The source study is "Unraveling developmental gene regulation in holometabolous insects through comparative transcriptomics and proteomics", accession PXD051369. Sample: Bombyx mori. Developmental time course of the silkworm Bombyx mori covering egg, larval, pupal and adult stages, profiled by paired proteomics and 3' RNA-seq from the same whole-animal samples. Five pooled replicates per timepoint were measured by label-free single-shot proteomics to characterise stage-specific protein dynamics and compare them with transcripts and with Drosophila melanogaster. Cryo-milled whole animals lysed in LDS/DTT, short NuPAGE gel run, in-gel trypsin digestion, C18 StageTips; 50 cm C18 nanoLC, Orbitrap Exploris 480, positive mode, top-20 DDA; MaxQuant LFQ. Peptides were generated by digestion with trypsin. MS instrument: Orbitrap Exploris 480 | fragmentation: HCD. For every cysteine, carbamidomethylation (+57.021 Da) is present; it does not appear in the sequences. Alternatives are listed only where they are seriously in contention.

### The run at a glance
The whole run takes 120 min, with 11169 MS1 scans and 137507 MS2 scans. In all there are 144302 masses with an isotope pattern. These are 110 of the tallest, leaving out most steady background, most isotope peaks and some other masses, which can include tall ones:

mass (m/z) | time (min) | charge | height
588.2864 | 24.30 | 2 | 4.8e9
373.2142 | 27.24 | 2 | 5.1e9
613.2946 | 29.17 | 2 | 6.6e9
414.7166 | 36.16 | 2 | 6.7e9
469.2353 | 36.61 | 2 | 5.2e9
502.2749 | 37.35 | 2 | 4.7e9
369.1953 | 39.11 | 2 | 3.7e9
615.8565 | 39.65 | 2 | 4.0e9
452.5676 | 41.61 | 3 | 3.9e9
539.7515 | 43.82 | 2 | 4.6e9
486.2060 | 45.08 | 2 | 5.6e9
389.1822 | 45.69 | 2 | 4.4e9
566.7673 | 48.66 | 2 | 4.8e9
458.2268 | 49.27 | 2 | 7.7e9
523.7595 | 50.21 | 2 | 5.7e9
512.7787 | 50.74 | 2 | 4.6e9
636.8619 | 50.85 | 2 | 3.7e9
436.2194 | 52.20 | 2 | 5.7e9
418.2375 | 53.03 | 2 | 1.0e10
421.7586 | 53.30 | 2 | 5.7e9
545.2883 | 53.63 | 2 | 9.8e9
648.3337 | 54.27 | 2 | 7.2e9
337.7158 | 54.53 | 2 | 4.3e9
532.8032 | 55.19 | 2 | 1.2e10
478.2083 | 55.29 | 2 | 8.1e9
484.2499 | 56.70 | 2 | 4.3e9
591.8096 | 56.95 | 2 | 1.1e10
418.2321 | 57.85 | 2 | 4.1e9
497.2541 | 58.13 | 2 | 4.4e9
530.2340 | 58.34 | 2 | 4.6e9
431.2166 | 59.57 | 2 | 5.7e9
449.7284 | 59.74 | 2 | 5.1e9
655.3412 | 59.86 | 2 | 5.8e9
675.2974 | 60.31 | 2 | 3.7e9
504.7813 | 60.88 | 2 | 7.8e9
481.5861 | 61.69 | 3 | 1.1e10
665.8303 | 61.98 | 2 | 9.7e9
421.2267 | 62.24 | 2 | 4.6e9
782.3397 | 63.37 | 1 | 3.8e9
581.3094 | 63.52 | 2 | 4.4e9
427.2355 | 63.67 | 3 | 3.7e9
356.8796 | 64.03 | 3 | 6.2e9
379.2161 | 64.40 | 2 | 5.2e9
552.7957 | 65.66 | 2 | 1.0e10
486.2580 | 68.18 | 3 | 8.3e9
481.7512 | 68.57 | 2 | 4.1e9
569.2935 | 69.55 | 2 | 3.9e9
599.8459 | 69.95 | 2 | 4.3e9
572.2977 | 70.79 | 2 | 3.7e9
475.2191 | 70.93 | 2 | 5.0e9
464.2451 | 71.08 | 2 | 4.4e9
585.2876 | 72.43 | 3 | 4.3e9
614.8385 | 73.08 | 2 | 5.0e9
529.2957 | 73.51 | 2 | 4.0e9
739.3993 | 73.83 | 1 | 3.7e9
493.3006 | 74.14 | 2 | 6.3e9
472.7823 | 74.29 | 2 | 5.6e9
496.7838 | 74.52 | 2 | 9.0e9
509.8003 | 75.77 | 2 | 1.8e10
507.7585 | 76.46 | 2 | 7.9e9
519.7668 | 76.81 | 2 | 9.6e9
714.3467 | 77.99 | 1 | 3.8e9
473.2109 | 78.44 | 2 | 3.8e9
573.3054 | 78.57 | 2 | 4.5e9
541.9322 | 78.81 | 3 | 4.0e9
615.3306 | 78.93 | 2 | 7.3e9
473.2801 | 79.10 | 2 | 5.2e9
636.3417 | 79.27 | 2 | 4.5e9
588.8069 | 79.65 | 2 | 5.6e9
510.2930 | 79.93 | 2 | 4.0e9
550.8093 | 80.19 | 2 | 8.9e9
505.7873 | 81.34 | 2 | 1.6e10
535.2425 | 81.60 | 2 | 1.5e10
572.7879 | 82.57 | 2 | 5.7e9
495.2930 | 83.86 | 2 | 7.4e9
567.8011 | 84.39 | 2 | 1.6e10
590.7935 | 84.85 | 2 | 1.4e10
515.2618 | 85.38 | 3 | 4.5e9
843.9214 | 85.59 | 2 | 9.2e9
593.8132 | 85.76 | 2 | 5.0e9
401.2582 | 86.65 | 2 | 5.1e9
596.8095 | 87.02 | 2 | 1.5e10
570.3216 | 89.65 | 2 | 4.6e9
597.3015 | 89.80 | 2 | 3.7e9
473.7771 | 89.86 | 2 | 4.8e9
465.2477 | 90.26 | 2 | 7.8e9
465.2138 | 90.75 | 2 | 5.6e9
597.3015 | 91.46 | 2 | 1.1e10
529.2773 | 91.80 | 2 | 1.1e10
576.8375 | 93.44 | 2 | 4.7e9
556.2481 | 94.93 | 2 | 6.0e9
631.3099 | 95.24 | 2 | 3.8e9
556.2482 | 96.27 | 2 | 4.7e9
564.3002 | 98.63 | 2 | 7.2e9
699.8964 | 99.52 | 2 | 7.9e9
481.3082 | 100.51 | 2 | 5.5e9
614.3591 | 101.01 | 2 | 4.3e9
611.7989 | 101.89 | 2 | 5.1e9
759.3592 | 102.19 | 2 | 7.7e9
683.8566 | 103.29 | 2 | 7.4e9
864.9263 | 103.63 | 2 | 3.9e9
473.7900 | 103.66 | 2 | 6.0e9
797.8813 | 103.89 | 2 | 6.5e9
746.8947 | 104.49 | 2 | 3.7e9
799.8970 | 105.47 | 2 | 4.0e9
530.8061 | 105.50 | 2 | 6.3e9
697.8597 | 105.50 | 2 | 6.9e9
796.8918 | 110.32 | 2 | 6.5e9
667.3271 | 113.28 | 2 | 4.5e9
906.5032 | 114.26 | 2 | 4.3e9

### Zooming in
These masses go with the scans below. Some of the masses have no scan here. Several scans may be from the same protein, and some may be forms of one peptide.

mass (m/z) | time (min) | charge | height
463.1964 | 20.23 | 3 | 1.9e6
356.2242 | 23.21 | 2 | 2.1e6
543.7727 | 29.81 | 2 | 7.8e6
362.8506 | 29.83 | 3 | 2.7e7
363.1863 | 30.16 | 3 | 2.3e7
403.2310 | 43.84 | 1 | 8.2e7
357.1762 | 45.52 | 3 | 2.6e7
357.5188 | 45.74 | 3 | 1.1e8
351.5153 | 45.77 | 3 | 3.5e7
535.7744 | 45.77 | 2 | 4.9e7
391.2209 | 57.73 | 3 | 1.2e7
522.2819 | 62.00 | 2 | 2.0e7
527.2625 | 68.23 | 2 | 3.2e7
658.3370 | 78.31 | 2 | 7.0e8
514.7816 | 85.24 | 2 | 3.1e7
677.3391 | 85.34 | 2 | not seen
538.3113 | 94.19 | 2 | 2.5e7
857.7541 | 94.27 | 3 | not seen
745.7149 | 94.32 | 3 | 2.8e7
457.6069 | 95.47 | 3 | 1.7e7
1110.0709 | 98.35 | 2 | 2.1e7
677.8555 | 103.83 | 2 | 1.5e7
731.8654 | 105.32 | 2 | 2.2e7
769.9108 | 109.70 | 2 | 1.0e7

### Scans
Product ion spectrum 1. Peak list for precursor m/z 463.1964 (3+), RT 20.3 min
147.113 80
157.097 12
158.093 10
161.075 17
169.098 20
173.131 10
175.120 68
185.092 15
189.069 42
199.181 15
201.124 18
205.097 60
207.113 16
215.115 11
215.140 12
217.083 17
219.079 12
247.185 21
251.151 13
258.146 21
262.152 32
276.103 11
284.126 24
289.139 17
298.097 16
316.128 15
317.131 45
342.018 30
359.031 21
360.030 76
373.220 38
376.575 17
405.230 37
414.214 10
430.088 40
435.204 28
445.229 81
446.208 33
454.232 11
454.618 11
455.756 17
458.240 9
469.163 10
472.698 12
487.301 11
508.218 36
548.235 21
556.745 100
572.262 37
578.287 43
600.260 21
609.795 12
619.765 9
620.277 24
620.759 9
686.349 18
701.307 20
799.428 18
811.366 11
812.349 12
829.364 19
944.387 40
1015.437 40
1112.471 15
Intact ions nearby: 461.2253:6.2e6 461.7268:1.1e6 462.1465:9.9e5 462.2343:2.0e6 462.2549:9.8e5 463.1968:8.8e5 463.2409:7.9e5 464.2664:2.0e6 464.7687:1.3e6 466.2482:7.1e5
Annotation: 147.113 is y1 +K, 435.204 is y3 +CQ, 572.262 is y4 +H, 701.307 is y5 +E, 829.364 is y6 +Q, 944.387 is y7 +D, 472.698 is y7 2+, 1015.437 is y8 +A, 508.218 is y8 2+, 1112.471 is y9 +P, 556.745 is y9 2+, 600.260 is y10 2+ +S, 189.069 is b2 +MG, 276.103 is b3 +S, 258.146 is y2-NH3, 812.349 is y6-NH3, 548.235 is y9-NH3 2+, 619.765 is y11-H2O 2+, 161.075 is a2, 284.126 is int PAD
First choice: MGSPADQEHCQK - 0.99
Protein: Phosphoribosylaminoimidazole carboxylase (732910, Q1HQ66)

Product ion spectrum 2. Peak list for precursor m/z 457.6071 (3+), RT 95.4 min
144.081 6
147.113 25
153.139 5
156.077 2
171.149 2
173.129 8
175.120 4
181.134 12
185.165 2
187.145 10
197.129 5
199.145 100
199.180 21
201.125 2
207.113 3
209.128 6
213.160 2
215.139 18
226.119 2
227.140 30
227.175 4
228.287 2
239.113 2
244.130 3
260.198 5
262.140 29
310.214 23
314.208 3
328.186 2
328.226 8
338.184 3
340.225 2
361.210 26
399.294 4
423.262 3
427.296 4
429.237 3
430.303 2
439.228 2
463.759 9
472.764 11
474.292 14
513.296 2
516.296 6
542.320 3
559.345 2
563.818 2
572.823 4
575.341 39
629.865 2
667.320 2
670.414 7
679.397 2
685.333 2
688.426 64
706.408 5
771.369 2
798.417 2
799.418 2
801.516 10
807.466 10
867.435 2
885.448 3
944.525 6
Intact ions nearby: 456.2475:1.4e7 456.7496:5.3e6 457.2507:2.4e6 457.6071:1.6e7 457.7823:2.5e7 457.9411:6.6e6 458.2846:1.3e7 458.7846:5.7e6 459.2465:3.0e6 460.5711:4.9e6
Annotation: 147.113 is y1 +K, 260.198 is y2 +L, 187.145 is y3 2+ +L, 430.303 is y4 +G, 559.345 is y5 +E, 706.408 is y6 +F, 807.466 is y7 +T, 944.525 is y8 +H, 472.764 is y8 2+, 572.823 is y10 2+ +TV, 227.175 is b2 +LL, 328.226 is b3 +T, 427.296 is b4 +V, 542.320 is y5-NH3, 463.759 is y8-H2O 2+, 513.296 is y9-H2O 2+, 563.818 is y10-H2O 2+, 310.214 is b3-H2O, 199.180 is a2, 399.294 is a4, 314.208 is int LTV, 338.184 is int TVH, 439.228 is int TVHT
First choice: LLTVHTFEGLLK - 0.99
Protein: BTB domain-containing protein (101745828, A0A8R1WIX2)

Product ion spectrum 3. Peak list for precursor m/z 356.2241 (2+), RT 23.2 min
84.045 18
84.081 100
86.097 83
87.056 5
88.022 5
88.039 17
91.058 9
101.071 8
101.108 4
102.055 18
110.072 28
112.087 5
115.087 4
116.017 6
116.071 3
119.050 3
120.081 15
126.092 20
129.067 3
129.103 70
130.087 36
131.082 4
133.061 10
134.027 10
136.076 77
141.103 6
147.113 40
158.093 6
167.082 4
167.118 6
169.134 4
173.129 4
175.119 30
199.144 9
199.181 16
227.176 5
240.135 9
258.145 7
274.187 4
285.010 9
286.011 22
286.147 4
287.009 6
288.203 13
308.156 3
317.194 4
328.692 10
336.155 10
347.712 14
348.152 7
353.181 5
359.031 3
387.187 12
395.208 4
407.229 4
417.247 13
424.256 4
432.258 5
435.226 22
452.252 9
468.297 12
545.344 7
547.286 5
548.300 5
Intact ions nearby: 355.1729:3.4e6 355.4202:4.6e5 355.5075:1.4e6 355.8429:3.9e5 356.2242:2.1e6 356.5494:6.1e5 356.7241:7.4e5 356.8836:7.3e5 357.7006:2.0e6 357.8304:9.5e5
Annotation: -
First choice: no peptide assigned

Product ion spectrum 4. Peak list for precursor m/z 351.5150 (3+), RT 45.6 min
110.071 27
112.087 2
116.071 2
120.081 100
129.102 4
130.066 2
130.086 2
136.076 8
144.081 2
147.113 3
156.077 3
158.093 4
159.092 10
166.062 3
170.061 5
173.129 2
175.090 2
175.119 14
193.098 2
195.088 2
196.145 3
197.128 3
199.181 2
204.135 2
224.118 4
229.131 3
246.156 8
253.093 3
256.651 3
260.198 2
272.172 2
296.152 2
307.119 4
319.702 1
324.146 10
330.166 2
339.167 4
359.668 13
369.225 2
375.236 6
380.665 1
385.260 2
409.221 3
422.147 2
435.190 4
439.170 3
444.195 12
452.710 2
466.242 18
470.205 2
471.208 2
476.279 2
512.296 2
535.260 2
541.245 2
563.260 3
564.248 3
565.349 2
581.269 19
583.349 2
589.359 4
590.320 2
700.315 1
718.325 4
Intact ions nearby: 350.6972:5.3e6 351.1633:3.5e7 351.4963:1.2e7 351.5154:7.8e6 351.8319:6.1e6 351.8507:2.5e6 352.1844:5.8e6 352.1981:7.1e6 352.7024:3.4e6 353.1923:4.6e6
Annotation: 175.119 is y1 +R, 375.236 is y3 +SL, 512.296 is y4 +H, 256.651 is y4 2+, 339.167 is b3 +QLD(-h2o), 470.205 is b4 +M, 541.245 is b5 +A, 158.093 is y1-NH3, 110.071 is imm(H), 112.087 is imm(R-NH3)
First choice: QLD(-h2o)MAHSLR - 0.35
Protein: Phosphoribosylaminoimidazole carboxylase (732910, Q1HQ66), if the peptide is right

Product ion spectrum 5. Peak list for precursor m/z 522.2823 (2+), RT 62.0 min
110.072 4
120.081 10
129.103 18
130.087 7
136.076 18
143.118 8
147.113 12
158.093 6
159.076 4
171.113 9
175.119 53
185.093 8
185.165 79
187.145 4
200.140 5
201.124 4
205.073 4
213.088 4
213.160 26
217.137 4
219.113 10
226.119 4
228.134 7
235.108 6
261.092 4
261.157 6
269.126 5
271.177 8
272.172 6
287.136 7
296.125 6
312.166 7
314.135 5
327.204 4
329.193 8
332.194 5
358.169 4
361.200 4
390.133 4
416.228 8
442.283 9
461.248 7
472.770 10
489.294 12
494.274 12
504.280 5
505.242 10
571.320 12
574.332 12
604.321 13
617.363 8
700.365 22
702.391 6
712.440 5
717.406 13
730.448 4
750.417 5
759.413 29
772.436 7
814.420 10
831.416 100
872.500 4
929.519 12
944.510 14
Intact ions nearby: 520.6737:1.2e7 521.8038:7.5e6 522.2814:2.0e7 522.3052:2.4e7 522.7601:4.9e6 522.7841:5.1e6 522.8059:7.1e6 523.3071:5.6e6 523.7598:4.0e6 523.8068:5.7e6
Annotation: 175.119 is y1 +R, 272.172 is y2 +P, 329.193 is y3 +G, 442.283 is y4 +I, 571.320 is y5 +E, 700.365 is y6 +E, 213.160 is b2 +VI, 158.093 is y1-NH3, 312.166 is y3-NH3, 185.165 is a2, 143.118 is int IG-CO, 171.113 is int IG, 261.092 is int ME, 390.133 is int MEE
First choice: VIMEEIGPR - 0.99
Protein: Acyltransferase C-terminal domain-containing protein (A0A8R2DKV1)
Probable co-eluting peptide: VLNLDKWR/2 at m/z 522.30, with 327.204 is b3, 361.200 is y2, 489.294 is y3, 604.321 is y4, 717.406 is y5

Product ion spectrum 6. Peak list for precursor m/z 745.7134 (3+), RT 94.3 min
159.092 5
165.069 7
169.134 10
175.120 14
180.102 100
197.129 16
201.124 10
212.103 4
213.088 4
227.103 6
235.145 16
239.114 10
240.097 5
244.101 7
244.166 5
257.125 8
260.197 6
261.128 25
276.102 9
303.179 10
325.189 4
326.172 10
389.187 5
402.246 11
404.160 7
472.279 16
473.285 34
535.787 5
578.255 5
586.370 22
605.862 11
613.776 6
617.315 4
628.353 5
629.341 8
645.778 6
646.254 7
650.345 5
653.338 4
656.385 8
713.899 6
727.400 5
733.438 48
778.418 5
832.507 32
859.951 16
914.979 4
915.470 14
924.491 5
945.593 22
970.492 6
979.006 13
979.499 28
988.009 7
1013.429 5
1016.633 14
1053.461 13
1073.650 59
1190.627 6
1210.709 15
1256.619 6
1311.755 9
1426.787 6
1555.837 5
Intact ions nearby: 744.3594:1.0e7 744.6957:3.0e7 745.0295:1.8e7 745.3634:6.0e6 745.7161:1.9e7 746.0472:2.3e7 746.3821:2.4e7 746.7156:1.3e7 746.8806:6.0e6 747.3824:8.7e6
Annotation: 175.120 is y1 +R, 303.179 is y3 +AG, 402.246 is y4 +V, 473.285 is y5 +A, 586.370 is y6 +I, 733.438 is y7 +F, 832.507 is y8 +V, 945.593 is y9 +L, 1016.633 is y10 +A, 1073.650 is y11 +G, 1210.709 is y12 +H, 605.862 is y12 2+, 1311.755 is y13 +T, 656.385 is y13 2+, 1426.787 is y14 +D, 713.899 is y14 2+, 1555.837 is y15 +E, 778.418 is y15 2+, 859.951 is y16 2+ +Y, 988.009 is y18 2+ +QQ, 261.128 is b2 +IM(ox), 389.187 is b3 +Q, 645.778 is b11 2+, 914.979 is y17-H2O 2+, 915.470 is y17-NH3 2+, 979.006 is y18-H2O 2+, 979.499 is y18-NH3 2+, 197.129 is b2-CH4SO, 325.189 is b3-CH4SO, 239.114 is int TH, 257.125 is int QQ, 276.102 is int M(ox)Q, 404.160 is int M(ox)QQ
First choice: IM(ox)QQYEDTHGALVFIAVAGR - 0.99
Protein: Phosphoribosylaminoimidazole carboxylase (732910, Q1HQ66)

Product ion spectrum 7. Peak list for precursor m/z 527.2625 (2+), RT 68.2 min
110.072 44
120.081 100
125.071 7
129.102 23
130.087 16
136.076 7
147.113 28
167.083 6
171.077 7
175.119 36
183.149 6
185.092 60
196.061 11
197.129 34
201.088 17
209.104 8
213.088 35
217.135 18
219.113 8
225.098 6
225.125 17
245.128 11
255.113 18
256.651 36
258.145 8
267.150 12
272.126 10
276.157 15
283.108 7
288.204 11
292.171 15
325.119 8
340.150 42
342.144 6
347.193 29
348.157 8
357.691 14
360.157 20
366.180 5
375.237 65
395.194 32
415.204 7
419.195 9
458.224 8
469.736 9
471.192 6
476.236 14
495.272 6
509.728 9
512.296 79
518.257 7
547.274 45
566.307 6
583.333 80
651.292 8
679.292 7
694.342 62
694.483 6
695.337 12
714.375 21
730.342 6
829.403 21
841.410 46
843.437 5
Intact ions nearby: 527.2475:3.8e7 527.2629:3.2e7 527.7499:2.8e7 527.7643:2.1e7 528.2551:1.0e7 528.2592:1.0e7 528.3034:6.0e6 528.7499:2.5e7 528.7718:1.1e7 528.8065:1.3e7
Annotation: 175.119 is y1 +R, 288.204 is y2 +L, 375.237 is y3 +S, 512.296 is y4 +H, 256.651 is y4 2+, 583.333 is y5 +A, 292.171 is y5 2+, 714.375 is y6 +M, 357.691 is y6 2+, 829.403 is y7 +D, 415.204 is y7 2+, 225.125 is b2 +(pyro)-QL, 340.150 is b3 +D, 471.192 is b4 +M, 679.292 is b6 +AH, 495.272 is y4-NH3, 566.307 is y5-NH3, 197.129 is a2, 651.292 is a6, 518.257 is precursor-H2O 2+, 209.104 is int AH, 225.098 is int HS, 110.072 is imm(H)
First choice: (pyro)-QLDMAHSLR - 0.99
Protein: Phosphoribosylaminoimidazole carboxylase (732910, Q1HQ66)
Probable co-eluting peptide: DPFFAEAEK/2 at m/z 527.25, with 147.113 is y1, 213.088 is b2, 276.157 is y2, 347.193 is y3, 360.157 is b3, 476.236 is y4, 547.274 is y5, 694.342 is y6, 841.410 is y7

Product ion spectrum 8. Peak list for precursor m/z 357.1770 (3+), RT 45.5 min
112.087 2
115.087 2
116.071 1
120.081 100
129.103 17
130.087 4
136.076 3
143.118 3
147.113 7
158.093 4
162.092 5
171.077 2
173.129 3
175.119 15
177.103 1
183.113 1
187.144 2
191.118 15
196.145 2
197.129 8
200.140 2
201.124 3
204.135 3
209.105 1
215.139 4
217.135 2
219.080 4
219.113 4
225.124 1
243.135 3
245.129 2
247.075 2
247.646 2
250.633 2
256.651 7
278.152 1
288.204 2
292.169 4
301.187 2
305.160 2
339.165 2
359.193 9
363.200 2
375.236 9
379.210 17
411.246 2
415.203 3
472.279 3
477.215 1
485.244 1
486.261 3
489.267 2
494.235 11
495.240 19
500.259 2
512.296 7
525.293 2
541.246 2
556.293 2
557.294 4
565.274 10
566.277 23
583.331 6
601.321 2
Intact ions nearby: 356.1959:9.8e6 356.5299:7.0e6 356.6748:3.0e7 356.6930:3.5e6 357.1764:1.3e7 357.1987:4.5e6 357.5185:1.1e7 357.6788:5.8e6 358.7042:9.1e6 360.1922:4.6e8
Compared with scan 7, the neutral mass is about 16.00 Da heavier. Shared peaks include scan 7's b2, y1, y2, y3, y4, y4 2+, y5 and y5 2+.
Annotation: 175.119 is y1 +R, 288.204 is y2 +L, 375.236 is y3 +S, 512.296 is y4 +H, 256.651 is y4 2+, 583.331 is y5 +A, 292.169 is y5 2+, 225.124 is b2 +(pyro)-QL, 158.093 is y1-NH3, 247.646 is y4-H2O 2+, 197.129 is a2, 112.087 is imm(R-NH3)
First choice: (pyro)-QLDM(ox)AHSLR - 0.99
Protein: Phosphoribosylaminoimidazole carboxylase (732910, Q1HQ66)

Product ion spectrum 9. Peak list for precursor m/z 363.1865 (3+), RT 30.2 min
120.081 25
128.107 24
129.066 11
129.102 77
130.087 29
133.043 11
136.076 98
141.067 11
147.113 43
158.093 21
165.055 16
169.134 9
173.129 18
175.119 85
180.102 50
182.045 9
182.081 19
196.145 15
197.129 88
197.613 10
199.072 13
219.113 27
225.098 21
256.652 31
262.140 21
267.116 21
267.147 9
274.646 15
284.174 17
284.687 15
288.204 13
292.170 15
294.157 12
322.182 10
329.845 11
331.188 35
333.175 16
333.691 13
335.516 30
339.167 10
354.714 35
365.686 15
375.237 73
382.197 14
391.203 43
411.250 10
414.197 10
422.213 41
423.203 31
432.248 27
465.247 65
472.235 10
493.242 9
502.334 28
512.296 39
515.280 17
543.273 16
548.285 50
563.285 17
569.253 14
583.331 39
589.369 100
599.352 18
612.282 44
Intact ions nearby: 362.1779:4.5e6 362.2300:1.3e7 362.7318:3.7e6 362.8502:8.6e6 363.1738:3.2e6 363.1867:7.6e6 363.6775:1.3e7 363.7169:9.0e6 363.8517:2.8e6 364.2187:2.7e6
Annotation: 175.119 is y1 +R, 288.204 is y2 +L, 375.237 is y3 +S, 512.296 is y4 +H, 256.652 is y4 2+, 583.331 is y5 +A, 292.170 is y5 2+, 365.686 is y6 2+ +M(ox), 423.203 is y7 2+ +D, 158.093 is y1-NH3, 333.691 is y6-CH4SO 2+, 391.203 is y7-CH4SO 2+, 414.197 is y7-H2O 2+, 339.167 is b3-H2O
First choice: QLDM(ox)AHSLR at M+1 - 0.99
Protein: Phosphoribosylaminoimidazole carboxylase (732910, Q1HQ66)

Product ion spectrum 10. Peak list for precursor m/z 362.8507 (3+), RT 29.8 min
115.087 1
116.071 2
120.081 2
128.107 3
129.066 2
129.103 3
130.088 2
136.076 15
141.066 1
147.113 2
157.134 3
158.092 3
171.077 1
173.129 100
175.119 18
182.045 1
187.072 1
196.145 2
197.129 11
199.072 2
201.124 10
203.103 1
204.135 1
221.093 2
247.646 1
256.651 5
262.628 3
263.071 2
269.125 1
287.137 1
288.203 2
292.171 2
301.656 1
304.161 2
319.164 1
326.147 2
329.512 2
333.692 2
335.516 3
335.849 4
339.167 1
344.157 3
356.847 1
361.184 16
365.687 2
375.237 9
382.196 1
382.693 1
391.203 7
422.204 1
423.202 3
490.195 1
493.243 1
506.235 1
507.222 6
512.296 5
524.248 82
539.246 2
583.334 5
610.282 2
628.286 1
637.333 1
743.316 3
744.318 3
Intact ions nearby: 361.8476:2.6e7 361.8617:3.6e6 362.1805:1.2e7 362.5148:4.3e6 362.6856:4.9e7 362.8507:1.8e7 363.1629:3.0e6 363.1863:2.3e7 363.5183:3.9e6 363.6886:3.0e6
Relative to scan 8, the neutral mass is about 17.02 Da heavier. Shared peaks include scan 8's y1, y2, y3, y4, y4 2+, y5 and y5 2+.
Annotation: 175.119 is y1 +R, 288.203 is y2 +L, 375.237 is y3 +S, 512.296 is y4 +H, 256.651 is y4 2+, 583.334 is y5 +A, 292.171 is y5 2+, 365.687 is y6 2+ +M(ox), 423.202 is y7 2+ +D, 158.092 is y1-NH3, 247.646 is y4-H2O 2+, 333.692 is y6-CH4SO 2+, 391.203 is y7-CH4SO 2+, 339.167 is b3-H2O, 356.847 is precursor-H2O 3+
First choice: QLDM(ox)AHSLR - 0.99
Protein: Phosphoribosylaminoimidazole carboxylase (732910, Q1HQ66)

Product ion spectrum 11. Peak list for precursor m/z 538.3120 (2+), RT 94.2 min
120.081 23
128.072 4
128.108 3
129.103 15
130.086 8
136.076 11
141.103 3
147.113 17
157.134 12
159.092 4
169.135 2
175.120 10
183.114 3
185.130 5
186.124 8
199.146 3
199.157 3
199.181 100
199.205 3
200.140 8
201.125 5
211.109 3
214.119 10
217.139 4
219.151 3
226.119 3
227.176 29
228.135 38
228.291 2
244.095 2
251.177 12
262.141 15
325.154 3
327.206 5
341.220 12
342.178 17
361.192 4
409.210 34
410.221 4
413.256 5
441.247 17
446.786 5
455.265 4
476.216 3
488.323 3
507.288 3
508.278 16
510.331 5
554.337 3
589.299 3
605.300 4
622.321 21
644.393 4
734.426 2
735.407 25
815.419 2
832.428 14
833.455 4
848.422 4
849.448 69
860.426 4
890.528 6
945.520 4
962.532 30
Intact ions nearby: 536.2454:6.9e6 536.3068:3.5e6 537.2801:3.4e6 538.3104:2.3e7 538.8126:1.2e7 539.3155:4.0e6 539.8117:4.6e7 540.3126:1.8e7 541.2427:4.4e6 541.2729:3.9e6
Annotation: 147.113 is y1 +K, 262.141 is y2 +D, 409.210 is y3 +F, 508.278 is y4 +V, 622.321 is y5 +N, 735.407 is y6 +L, 849.448 is y7 +N, 962.532 is y8 +L, 227.176 is b2 +IL, 341.220 is b3 +N, 129.103 is y1-H2O, 130.086 is y1-NH3, 605.300 is y5-NH3, 832.428 is y7-NH3, 199.181 is a2, 186.124 is int NV-CO, 200.140 is int LN-CO, 214.119 is int NV, 228.135 is int LN, 327.206 is int LNV, 342.178 is int NLN, 441.247 is int NLNV, 455.265 is int LNLN, 476.216 is int NVFD, 120.081 is imm(F)
First choice: ILNLNVFDK - 0.99
Protein: BTB domain-containing protein (101745828, A0A8R1WIX2)

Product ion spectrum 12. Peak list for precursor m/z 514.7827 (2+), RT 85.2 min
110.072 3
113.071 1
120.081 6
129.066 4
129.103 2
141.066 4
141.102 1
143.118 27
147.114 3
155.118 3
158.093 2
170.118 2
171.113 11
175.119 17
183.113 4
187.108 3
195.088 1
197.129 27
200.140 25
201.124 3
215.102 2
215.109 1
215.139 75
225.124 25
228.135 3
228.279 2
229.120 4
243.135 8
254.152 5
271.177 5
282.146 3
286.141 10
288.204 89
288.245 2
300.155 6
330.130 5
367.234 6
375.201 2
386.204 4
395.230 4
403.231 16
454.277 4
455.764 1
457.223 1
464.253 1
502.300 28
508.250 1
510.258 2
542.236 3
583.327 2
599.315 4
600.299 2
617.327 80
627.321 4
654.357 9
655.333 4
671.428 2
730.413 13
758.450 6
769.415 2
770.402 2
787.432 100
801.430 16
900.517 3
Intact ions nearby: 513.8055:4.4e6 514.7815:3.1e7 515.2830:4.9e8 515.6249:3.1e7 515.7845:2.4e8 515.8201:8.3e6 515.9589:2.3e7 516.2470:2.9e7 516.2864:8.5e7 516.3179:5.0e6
Annotation: 175.119 is y1 +R, 288.204 is y2 +L, 801.430 is y6, 228.135 is b2 +QV, 627.321 is b5 +RQD, 158.093 is y1-NH3, 271.177 is y2-NH3, 200.140 is a2
First choice: QVRQDNLR - 0.70
Protein: Acyltransferase C-terminal domain-containing protein (A0A8R2DKV1), if the peptide is right
Probable co-eluting peptide: ELGLDVDLR/2 at m/z 515.28, with 243.135 is b2, 300.155 is b3, 403.231 is y3, 502.300 is y4, 617.327 is y5, 730.413 is y6, 787.432 is y7, 900.517 is y8

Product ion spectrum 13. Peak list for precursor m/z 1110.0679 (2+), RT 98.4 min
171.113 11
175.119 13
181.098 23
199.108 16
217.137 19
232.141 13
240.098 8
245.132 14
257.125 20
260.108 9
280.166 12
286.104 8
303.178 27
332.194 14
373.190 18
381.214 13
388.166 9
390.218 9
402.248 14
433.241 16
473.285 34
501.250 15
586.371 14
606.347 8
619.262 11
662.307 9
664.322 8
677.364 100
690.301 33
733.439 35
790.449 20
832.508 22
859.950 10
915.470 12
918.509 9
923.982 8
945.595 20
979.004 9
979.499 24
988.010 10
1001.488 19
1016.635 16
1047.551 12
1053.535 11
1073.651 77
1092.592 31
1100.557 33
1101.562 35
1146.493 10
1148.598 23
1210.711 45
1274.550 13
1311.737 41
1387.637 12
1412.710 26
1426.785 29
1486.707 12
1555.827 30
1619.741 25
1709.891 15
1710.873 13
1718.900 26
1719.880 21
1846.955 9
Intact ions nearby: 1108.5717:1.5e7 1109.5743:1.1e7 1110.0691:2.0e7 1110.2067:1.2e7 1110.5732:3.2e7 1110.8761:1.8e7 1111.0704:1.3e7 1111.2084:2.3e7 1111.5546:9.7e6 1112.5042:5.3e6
Relative to scan 6, this peptide measures about 16.00 Da lighter. Recurring here: that scan's y9, y10, y11, y12, y14, y15, y16 2+ and y18 2+. Shifted by that mass: scan 6's b2 to 245.132, b3 to 373.190.
Annotation: 175.119 is y1 +R, 232.141 is y2 +G, 303.178 is y3 +A, 402.248 is y4 +V, 473.285 is y5 +A, 586.371 is y6 +I, 733.439 is y7 +F, 832.508 is y8 +V, 945.595 is y9 +L, 1016.635 is y10 +A, 1073.651 is y11 +G, 1210.711 is y12 +H, 1426.785 is y14 +DT, 1555.827 is y15 +E, 1718.900 is y16 +Y, 859.950 is y16 2+, 1846.955 is y17 +Q, 923.982 is y17 2+, 988.010 is y18 2+ +Q, 1053.535 is y19 2+ +M, 245.132 is b2 +IM, 373.190 is b3 +Q, 501.250 is b4 +Q, 664.322 is b5 +Y, 1146.493 is b9, 1274.550 is b11 +GA, 1387.637 is b12 +L, 1486.707 is b13 +V, 915.470 is y17-NH3 2+, 979.004 is y18-H2O 2+, 979.499 is y18-NH3 2+, 217.137 is a2, 1101.562 is precursor-NH3 2+, 171.113 is int AV, 257.125 is int QQ, 260.108 is int MQ, 388.166 is int MQQ
First choice: IMQQYEDTHGALVFIAVAGR - 0.99
Protein: Phosphoribosylaminoimidazole carboxylase (732910, Q1HQ66)

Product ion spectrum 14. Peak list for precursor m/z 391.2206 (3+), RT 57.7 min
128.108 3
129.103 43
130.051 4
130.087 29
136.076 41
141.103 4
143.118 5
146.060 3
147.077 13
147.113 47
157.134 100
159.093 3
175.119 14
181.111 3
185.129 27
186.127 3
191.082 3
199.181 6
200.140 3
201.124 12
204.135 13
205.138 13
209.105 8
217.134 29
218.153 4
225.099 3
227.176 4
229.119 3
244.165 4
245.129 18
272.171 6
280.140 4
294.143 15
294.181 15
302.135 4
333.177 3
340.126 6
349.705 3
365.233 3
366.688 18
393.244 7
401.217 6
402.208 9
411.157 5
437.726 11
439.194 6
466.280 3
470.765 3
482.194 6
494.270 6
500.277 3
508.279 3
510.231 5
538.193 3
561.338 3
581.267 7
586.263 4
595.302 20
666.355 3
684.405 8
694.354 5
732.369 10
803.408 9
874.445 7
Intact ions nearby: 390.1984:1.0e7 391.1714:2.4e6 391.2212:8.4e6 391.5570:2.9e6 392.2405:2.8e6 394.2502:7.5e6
Annotation: 147.113 is y1 +K, 294.181 is y2 +F, 393.244 is y3 +V, 508.279 is y4 +D, 595.302 is y5 +S, 732.369 is y6 +H, 366.688 is y6 2+, 803.408 is y7 +A, 402.208 is y7 2+, 874.445 is y8 +A, 437.726 is y8 2+, 494.270 is y9 2+ +L, 185.129 is b2 +AI, 129.103 is y1-H2O, 130.087 is y1-NH3, 157.134 is a2, 199.181 is int IL-CO, 209.105 is int AH, 225.099 is int HS, 227.176 is int IL, 280.140 is int AAH, 302.135 is int SDV, 340.126 is int HSD, 439.194 is int HSDV
First choice: AILAAHSDVFK - 0.99
Protein: BTB domain-containing protein (101745828, A0A8R1WIX2)

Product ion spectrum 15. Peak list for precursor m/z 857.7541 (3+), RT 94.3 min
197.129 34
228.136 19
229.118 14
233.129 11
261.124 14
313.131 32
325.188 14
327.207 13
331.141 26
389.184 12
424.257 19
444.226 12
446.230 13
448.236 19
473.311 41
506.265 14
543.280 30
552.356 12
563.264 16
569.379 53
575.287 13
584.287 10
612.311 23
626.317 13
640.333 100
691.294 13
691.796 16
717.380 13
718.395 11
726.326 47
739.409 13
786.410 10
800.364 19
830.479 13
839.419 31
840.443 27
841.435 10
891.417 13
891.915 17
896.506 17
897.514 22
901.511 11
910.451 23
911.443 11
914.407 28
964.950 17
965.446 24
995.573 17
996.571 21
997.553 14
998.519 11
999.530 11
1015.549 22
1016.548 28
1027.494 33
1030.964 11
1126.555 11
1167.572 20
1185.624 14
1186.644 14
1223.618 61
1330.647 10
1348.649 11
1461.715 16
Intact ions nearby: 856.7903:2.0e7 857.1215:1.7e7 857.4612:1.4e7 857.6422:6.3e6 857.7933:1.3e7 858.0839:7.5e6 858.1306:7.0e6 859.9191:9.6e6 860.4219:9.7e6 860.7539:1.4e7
Annotation: 446.230 is y4, 543.280 is y5 +P, 640.333 is y6 +P, 800.364 is y7 +C, 914.407 is y8 +N, 1027.494 is y9 +I, 1126.555 is y10 +V, 1223.618 is y11 +P, 612.311 is y11 2+, 626.317 is b7, 739.409 is b8 +L, 1348.649 is b14, 1167.572 is b13-H2O, 228.136 is int GLG, 325.188 is int GLGP, 327.207 is int VIN, 424.257 is int PVIN, 584.287 is int PVINC
First choice: SN(deam)GLGPVLSGNTSYPVINCPPPSDK - 0.85
Protein: Phosphoribosylaminoimidazole carboxylase (732910, Q1HQ66)

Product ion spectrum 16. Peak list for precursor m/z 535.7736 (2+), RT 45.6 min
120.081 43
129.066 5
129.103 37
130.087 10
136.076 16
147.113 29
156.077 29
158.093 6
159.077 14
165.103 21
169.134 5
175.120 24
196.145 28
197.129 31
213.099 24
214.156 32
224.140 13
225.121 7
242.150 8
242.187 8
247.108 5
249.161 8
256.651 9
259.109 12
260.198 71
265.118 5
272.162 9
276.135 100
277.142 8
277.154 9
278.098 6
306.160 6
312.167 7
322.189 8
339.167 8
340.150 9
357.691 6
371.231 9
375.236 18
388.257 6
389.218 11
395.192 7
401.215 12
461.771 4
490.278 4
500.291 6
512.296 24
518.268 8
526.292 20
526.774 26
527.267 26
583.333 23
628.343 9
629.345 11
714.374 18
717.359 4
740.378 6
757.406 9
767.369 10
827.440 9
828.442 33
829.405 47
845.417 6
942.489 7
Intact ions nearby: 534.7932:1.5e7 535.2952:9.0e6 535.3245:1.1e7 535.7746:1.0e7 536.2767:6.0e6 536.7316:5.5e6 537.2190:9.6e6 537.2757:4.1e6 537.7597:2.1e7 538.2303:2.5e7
Compared with scan 10, the neutral mass is about 16.00 Da lighter. The peaks in common include that scan's y1, y3, y4, y4 2+ and y5. Moved by the same mass, divided by the ion's charge: scan 10's y6 2+ to 357.691.
Annotation: 175.120 is y1 +R, 375.236 is y3 +SL, 512.296 is y4 +H, 256.651 is y4 2+, 583.333 is y5 +A, 714.374 is y6 +M, 357.691 is y6 2+, 829.405 is y7 +D, 942.489 is y8 +L, 242.150 is b2 +QL, 158.093 is y1-NH3, 224.140 is b2-H2O, 225.121 is b2-NH3, 339.167 is b3-H2O, 340.150 is b3-NH3, 214.156 is a2, 526.774 is precursor-H2O 2+, 527.267 is precursor-NH3 2+
First choice: QLDMAHSLR - 0.99
Protein: Phosphoribosylaminoimidazole carboxylase (732910, Q1HQ66)

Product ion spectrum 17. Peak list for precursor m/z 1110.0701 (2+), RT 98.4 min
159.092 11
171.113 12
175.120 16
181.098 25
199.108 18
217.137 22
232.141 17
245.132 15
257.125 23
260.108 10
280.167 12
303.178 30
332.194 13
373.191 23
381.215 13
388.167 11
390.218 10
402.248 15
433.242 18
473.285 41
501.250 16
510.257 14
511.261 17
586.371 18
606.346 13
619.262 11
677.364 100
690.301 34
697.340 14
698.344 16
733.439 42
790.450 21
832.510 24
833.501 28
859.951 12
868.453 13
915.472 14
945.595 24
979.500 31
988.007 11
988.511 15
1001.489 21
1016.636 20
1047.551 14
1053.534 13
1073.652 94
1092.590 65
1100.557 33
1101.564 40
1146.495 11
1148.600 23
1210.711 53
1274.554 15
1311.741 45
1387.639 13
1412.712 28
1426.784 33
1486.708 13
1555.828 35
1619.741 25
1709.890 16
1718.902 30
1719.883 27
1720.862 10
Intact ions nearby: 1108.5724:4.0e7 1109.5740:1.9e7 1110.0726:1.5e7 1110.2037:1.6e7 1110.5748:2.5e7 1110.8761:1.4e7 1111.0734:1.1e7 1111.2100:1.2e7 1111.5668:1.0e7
Same precursor as scan 13 and at about the same time. Recurring here: that scan's y11, y12, y14, y15, y16, y16 2+, y18 2+ and y19 2+.
Annotation: 175.120 is y1 +R, 232.141 is y2 +G, 303.178 is y3 +A, 402.248 is y4 +V, 473.285 is y5 +A, 586.371 is y6 +I, 733.439 is y7 +F, 832.510 is y8 +V, 945.595 is y9 +L, 1016.636 is y10 +A, 1073.652 is y11 +G, 1210.711 is y12 +H, 1426.784 is y14 +DT, 1555.828 is y15 +E, 1718.902 is y16 +Y, 859.951 is y16 2+, 988.007 is y18 2+ +QQ, 1053.534 is y19 2+ +M, 245.132 is b2 +IM, 373.191 is b3 +Q, 501.250 is b4 +Q, 1146.495 is b9, 1274.554 is b11 +GA, 1387.639 is b12 +L, 1486.708 is b13 +V, 915.472 is y17-NH3 2+, 979.500 is y18-NH3 2+, 217.137 is a2, 1101.564 is precursor-NH3 2+, 171.113 is int AV, 257.125 is int QQ, 260.108 is int MQ, 388.167 is int MQQ, 988.511 is y18 2+ isotope
First choice: IMQQYEDTHGALVFIAVAGR - 0.99
Protein: Phosphoribosylaminoimidazole carboxylase (732910, Q1HQ66)

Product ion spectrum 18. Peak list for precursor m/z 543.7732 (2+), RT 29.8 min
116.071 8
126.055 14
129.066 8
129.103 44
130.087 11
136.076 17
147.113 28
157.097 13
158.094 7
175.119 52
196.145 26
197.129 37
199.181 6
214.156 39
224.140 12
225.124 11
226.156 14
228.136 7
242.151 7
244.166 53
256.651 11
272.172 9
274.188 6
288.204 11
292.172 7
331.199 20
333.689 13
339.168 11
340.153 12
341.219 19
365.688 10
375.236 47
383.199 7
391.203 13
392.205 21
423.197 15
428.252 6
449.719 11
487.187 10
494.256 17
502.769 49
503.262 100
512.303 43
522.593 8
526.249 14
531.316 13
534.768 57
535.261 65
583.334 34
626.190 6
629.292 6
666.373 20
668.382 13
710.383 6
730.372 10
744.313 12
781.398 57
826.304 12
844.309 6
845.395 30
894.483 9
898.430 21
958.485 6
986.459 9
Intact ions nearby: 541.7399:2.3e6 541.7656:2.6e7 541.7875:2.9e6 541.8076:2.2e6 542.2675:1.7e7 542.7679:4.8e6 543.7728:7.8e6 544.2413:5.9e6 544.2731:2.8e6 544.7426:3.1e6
The same neutral mass as scan 10, at another charge and at about the same time. Recurring here: scan 10's y1, y2, y3, y4 2+, y5, y5 2+, y6 2+ and y7 2+.
Annotation: 175.119 is y1 +R, 288.204 is y2 +L, 375.236 is y3 +S, 256.651 is y4 2+ +H, 583.334 is y5 +A, 292.172 is y5 2+, 730.372 is y6 +M(ox), 365.688 is y6 2+, 845.395 is y7 +D, 423.197 is y7 2+, 958.485 is y8 +L, 242.151 is b2 +QL, 158.094 is y1-NH3, 666.373 is y6-CH4SO, 333.689 is y6-CH4SO 2+, 781.398 is y7-CH4SO, 391.203 is y7-CH4SO 2+, 894.483 is y8-CH4SO, 224.140 is b2-H2O, 225.124 is b2-NH3, 339.168 is b3-H2O, 340.153 is b3-NH3, 487.187 is b4-NH3, 214.156 is a2, 534.768 is precursor-H2O 2+, 535.261 is precursor-NH3 2+
First choice: QLDM(ox)AHSLR - 0.99
Protein: Phosphoribosylaminoimidazole carboxylase (732910, Q1HQ66)

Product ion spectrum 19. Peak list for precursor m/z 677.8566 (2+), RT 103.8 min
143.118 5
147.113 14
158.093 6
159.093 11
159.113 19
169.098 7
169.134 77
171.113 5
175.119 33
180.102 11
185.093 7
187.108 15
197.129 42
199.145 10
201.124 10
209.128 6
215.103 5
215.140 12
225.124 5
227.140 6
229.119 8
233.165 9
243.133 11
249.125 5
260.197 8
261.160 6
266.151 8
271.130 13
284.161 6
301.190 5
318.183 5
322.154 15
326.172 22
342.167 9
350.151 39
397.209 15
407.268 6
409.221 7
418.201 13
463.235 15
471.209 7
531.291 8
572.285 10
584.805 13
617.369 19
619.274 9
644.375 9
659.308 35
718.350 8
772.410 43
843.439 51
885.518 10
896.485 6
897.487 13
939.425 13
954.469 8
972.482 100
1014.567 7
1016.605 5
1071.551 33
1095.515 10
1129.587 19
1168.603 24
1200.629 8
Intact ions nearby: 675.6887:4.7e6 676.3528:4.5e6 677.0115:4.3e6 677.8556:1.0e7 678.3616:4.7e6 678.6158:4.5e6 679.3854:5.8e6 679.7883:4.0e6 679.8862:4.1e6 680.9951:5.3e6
Annotation: 175.119 is y1 +R, 409.221 is y3 +FS, 572.285 is y4 +Y, 843.439 is y7 +ALS, 972.482 is y8 +E, 1071.551 is y9 +V, 1168.603 is y10 +P, 584.805 is y10 2+, 187.108 is b2 +VS, 284.161 is b3 +P, 158.093 is y1-NH3, 954.469 is y8-H2O, 169.098 is b2-H2O, 266.151 is b3-H2O, 159.113 is a2, 169.134 is int PV-CO, 185.093 is int SP, 197.129 is int PV, 201.124 is int LS, 229.119 is int VE, 326.172 is int PVE, 397.209 is int PVEA
First choice: VSPVEALSYFSR - 0.99
Protein: 1-phosphatidylinositol 4-kinase (A0A8R2R4Y4)

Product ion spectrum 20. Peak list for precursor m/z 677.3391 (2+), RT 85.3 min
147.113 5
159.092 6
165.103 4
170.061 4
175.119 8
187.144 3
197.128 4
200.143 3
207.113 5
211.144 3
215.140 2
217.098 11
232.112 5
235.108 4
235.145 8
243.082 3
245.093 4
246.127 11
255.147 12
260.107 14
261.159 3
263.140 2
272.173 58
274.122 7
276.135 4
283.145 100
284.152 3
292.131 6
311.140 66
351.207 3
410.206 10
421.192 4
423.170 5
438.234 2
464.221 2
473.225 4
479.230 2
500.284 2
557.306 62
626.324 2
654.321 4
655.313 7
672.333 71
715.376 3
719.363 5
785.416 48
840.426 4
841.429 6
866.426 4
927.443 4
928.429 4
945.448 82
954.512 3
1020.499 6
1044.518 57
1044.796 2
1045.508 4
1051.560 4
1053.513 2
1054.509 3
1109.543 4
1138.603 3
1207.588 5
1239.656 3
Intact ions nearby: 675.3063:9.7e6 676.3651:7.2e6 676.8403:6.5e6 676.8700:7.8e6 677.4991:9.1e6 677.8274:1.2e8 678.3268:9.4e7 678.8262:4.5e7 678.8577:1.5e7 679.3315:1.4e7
Annotation: 175.119 is y1 +R, 272.173 is y2 +P, 500.284 is y4 +VE, 557.306 is y5 +G, 311.140 is b2 +FY, 410.206 is b3 +V, 255.147 is y2-NH3, 654.321 is y6-NH3, 927.443 is y8-NH3, 464.221 is y8-NH3 2+, 283.145 is a2, 232.112 is int VC-CO, 235.145 is int YV-CO, 246.127 is int CL-CO, 260.107 is int VC, 263.140 is int YV, 274.122 is int CL, 423.170 is int YVC
First choice: FYVCLNGVEPR - 0.35
Protein: Chitin-binding type-2 domain-containing protein (101739926, A0A8R2AIH9), if the peptide is right

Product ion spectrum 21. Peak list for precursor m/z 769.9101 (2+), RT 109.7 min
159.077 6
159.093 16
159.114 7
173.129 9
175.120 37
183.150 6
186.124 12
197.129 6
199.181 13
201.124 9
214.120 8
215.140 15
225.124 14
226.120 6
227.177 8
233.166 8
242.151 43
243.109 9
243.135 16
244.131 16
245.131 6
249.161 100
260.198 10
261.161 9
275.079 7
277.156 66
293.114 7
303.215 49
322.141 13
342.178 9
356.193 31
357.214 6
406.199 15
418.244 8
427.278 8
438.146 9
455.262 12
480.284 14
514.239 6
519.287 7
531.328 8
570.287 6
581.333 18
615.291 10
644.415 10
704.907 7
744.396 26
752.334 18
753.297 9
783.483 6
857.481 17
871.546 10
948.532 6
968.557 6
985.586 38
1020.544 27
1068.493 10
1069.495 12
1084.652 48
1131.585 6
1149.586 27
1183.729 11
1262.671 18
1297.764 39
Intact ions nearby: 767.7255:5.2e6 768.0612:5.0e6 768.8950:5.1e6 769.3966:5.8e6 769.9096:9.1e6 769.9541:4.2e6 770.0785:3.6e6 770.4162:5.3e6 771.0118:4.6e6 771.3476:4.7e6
Annotation: 260.198 is y2 +LK, 480.284 is y4 +GY, 581.333 is y5 +T, 744.396 is y6 +Y, 857.481 is y7 +L, 1020.544 is y8 +Y, 1149.586 is y9 +E, 1262.671 is y10 +I, 277.156 is b2 +YL, 519.287 is b4 +IE, 1131.585 is y9-H2O, 249.161 is a2, 322.141 is int YTG, 406.199 is int IEY
First choice: YLIEYLYTGYLK - 0.99
Protein: BTB domain-containing protein (101745828, A0A8R1WIX2)

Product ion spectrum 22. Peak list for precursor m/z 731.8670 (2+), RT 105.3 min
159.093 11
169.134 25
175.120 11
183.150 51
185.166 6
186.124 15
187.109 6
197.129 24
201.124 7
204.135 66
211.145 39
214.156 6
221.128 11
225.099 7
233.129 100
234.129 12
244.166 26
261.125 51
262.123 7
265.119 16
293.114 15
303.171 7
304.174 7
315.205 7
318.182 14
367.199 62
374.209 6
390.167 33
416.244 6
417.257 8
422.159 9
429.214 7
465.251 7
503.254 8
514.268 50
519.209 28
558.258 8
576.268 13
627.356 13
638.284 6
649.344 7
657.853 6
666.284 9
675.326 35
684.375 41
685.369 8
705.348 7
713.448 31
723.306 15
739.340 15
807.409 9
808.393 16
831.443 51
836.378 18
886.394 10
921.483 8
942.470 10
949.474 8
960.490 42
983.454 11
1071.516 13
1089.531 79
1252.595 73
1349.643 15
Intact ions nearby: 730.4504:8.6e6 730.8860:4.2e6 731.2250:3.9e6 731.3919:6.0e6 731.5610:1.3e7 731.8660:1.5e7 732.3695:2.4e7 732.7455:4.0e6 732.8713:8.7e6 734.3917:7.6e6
Annotation: 204.135 is y2 +GK, 367.199 is y3 +Y, 514.268 is y4 +F, 627.356 is y5 +L, 684.375 is y6 +G, 831.443 is y7 +F, 960.490 is y8 +E, 1089.531 is y9 +E, 1252.595 is y10 +Y, 1349.643 is y11 +P, 675.326 is y11 2+, 211.145 is b2 +LP, 374.209 is b3 +Y, 503.254 is b4 +E, 836.378 is b7 +EFG, 949.474 is b8 +L, 186.124 is y2-H2O, 187.109 is y2-NH3, 942.470 is y8-H2O, 1071.516 is y9-H2O, 183.150 is a2, 808.393 is a7, 233.129 is int PY-CO, 261.125 is int PY, 265.119 is int YE-CO, 293.114 is int YE, 318.182 is int FGL, 390.167 is int PYE, 422.159 is int YEE, 465.251 is int FGLF, 519.209 is int PYEE, 666.284 is int PYEEF, 723.306 is int PYEEFG
First choice: LPYEEFGLFYGK - 0.99
Protein: Scavenger receptor class B member 1 (A0A8R2AKG0)

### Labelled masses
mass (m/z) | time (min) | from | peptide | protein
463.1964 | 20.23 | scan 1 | MGSPADQEHCQK | Phosphoribosylaminoimidazole carboxylase (Q1HQ66)
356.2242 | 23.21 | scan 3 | unknown | -
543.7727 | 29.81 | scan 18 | QLDM(ox)AHSLR | Phosphoribosylaminoimidazole carboxylase (Q1HQ66)
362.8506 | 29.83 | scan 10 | QLDM(ox)AHSLR | Phosphoribosylaminoimidazole carboxylase (Q1HQ66)
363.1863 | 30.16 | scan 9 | QLDM(ox)AHSLR at M+1 | Phosphoribosylaminoimidazole carboxylase (Q1HQ66)
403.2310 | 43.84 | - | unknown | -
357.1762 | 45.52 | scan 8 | (pyro)-QLDM(ox)AHSLR | Phosphoribosylaminoimidazole carboxylase (Q1HQ66)
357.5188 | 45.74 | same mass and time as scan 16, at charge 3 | QLDMAHSLR | Phosphoribosylaminoimidazole carboxylase (Q1HQ66)
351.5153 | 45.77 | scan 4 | QLD(-h2o)MAHSLR (only a guess) | Phosphoribosylaminoimidazole carboxylase (Q1HQ66), if the peptide is right
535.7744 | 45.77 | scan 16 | QLDMAHSLR | Phosphoribosylaminoimidazole carboxylase (Q1HQ66)
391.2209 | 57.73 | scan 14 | AILAAHSDVFK | BTB domain-containing protein (A0A8R1WIX2)
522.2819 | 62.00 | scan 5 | VIMEEIGPR | Acyltransferase C-terminal domain-containing protein (A0A8R2DKV1)
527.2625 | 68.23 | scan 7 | (pyro)-QLDMAHSLR | Phosphoribosylaminoimidazole carboxylase (Q1HQ66)
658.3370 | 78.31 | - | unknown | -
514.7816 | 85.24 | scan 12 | QVRQDNLR (uncertain) | Acyltransferase C-terminal domain-containing protein (A0A8R2DKV1), if the peptide is right
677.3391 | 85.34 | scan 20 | FYVCLNGVEPR (only a guess) | Chitin-binding type-2 domain-containing protein (A0A8R2AIH9), if the peptide is right
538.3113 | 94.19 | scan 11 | ILNLNVFDK | BTB domain-containing protein (A0A8R1WIX2)
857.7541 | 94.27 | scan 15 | SN(deam)GLGPVLSGNTSYPVINCPPPSDK | Phosphoribosylaminoimidazole carboxylase (Q1HQ66)
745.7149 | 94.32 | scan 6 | IM(ox)QQYEDTHGALVFIAVAGR | Phosphoribosylaminoimidazole carboxylase (Q1HQ66)
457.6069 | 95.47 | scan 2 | LLTVHTFEGLLK | BTB domain-containing protein (A0A8R1WIX2)
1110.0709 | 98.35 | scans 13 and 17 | IMQQYEDTHGALVFIAVAGR | Phosphoribosylaminoimidazole carboxylase (Q1HQ66)
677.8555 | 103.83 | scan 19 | VSPVEALSYFSR | 1-phosphatidylinositol 4-kinase (A0A8R2R4Y4)
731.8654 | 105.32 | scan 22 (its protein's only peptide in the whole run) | LPYEEFGLFYGK | Scavenger receptor class B member 1 (A0A8R2AKG0) (rests on one peptide)
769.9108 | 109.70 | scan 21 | YLIEYLYTGYLK | BTB domain-containing protein (A0A8R1WIX2)

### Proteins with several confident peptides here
- Scans 1, 6, 7, 8, 9, 10, 13, 15, 16, 17 and 18: 4 peptides of Phosphoribosylaminoimidazole carboxylase (732910, Q1HQ66). These scans cover residues 273-284, 313-357 and 406-414 of its 425 residues. Scan 4 may belong here too.
- Scans 2, 11, 14 and 21: 4 peptides of BTB domain-containing protein (101745828, A0A8R1WIX2). These scans cover residues 177-197, 219-229 and 256-267 of its 361 residues.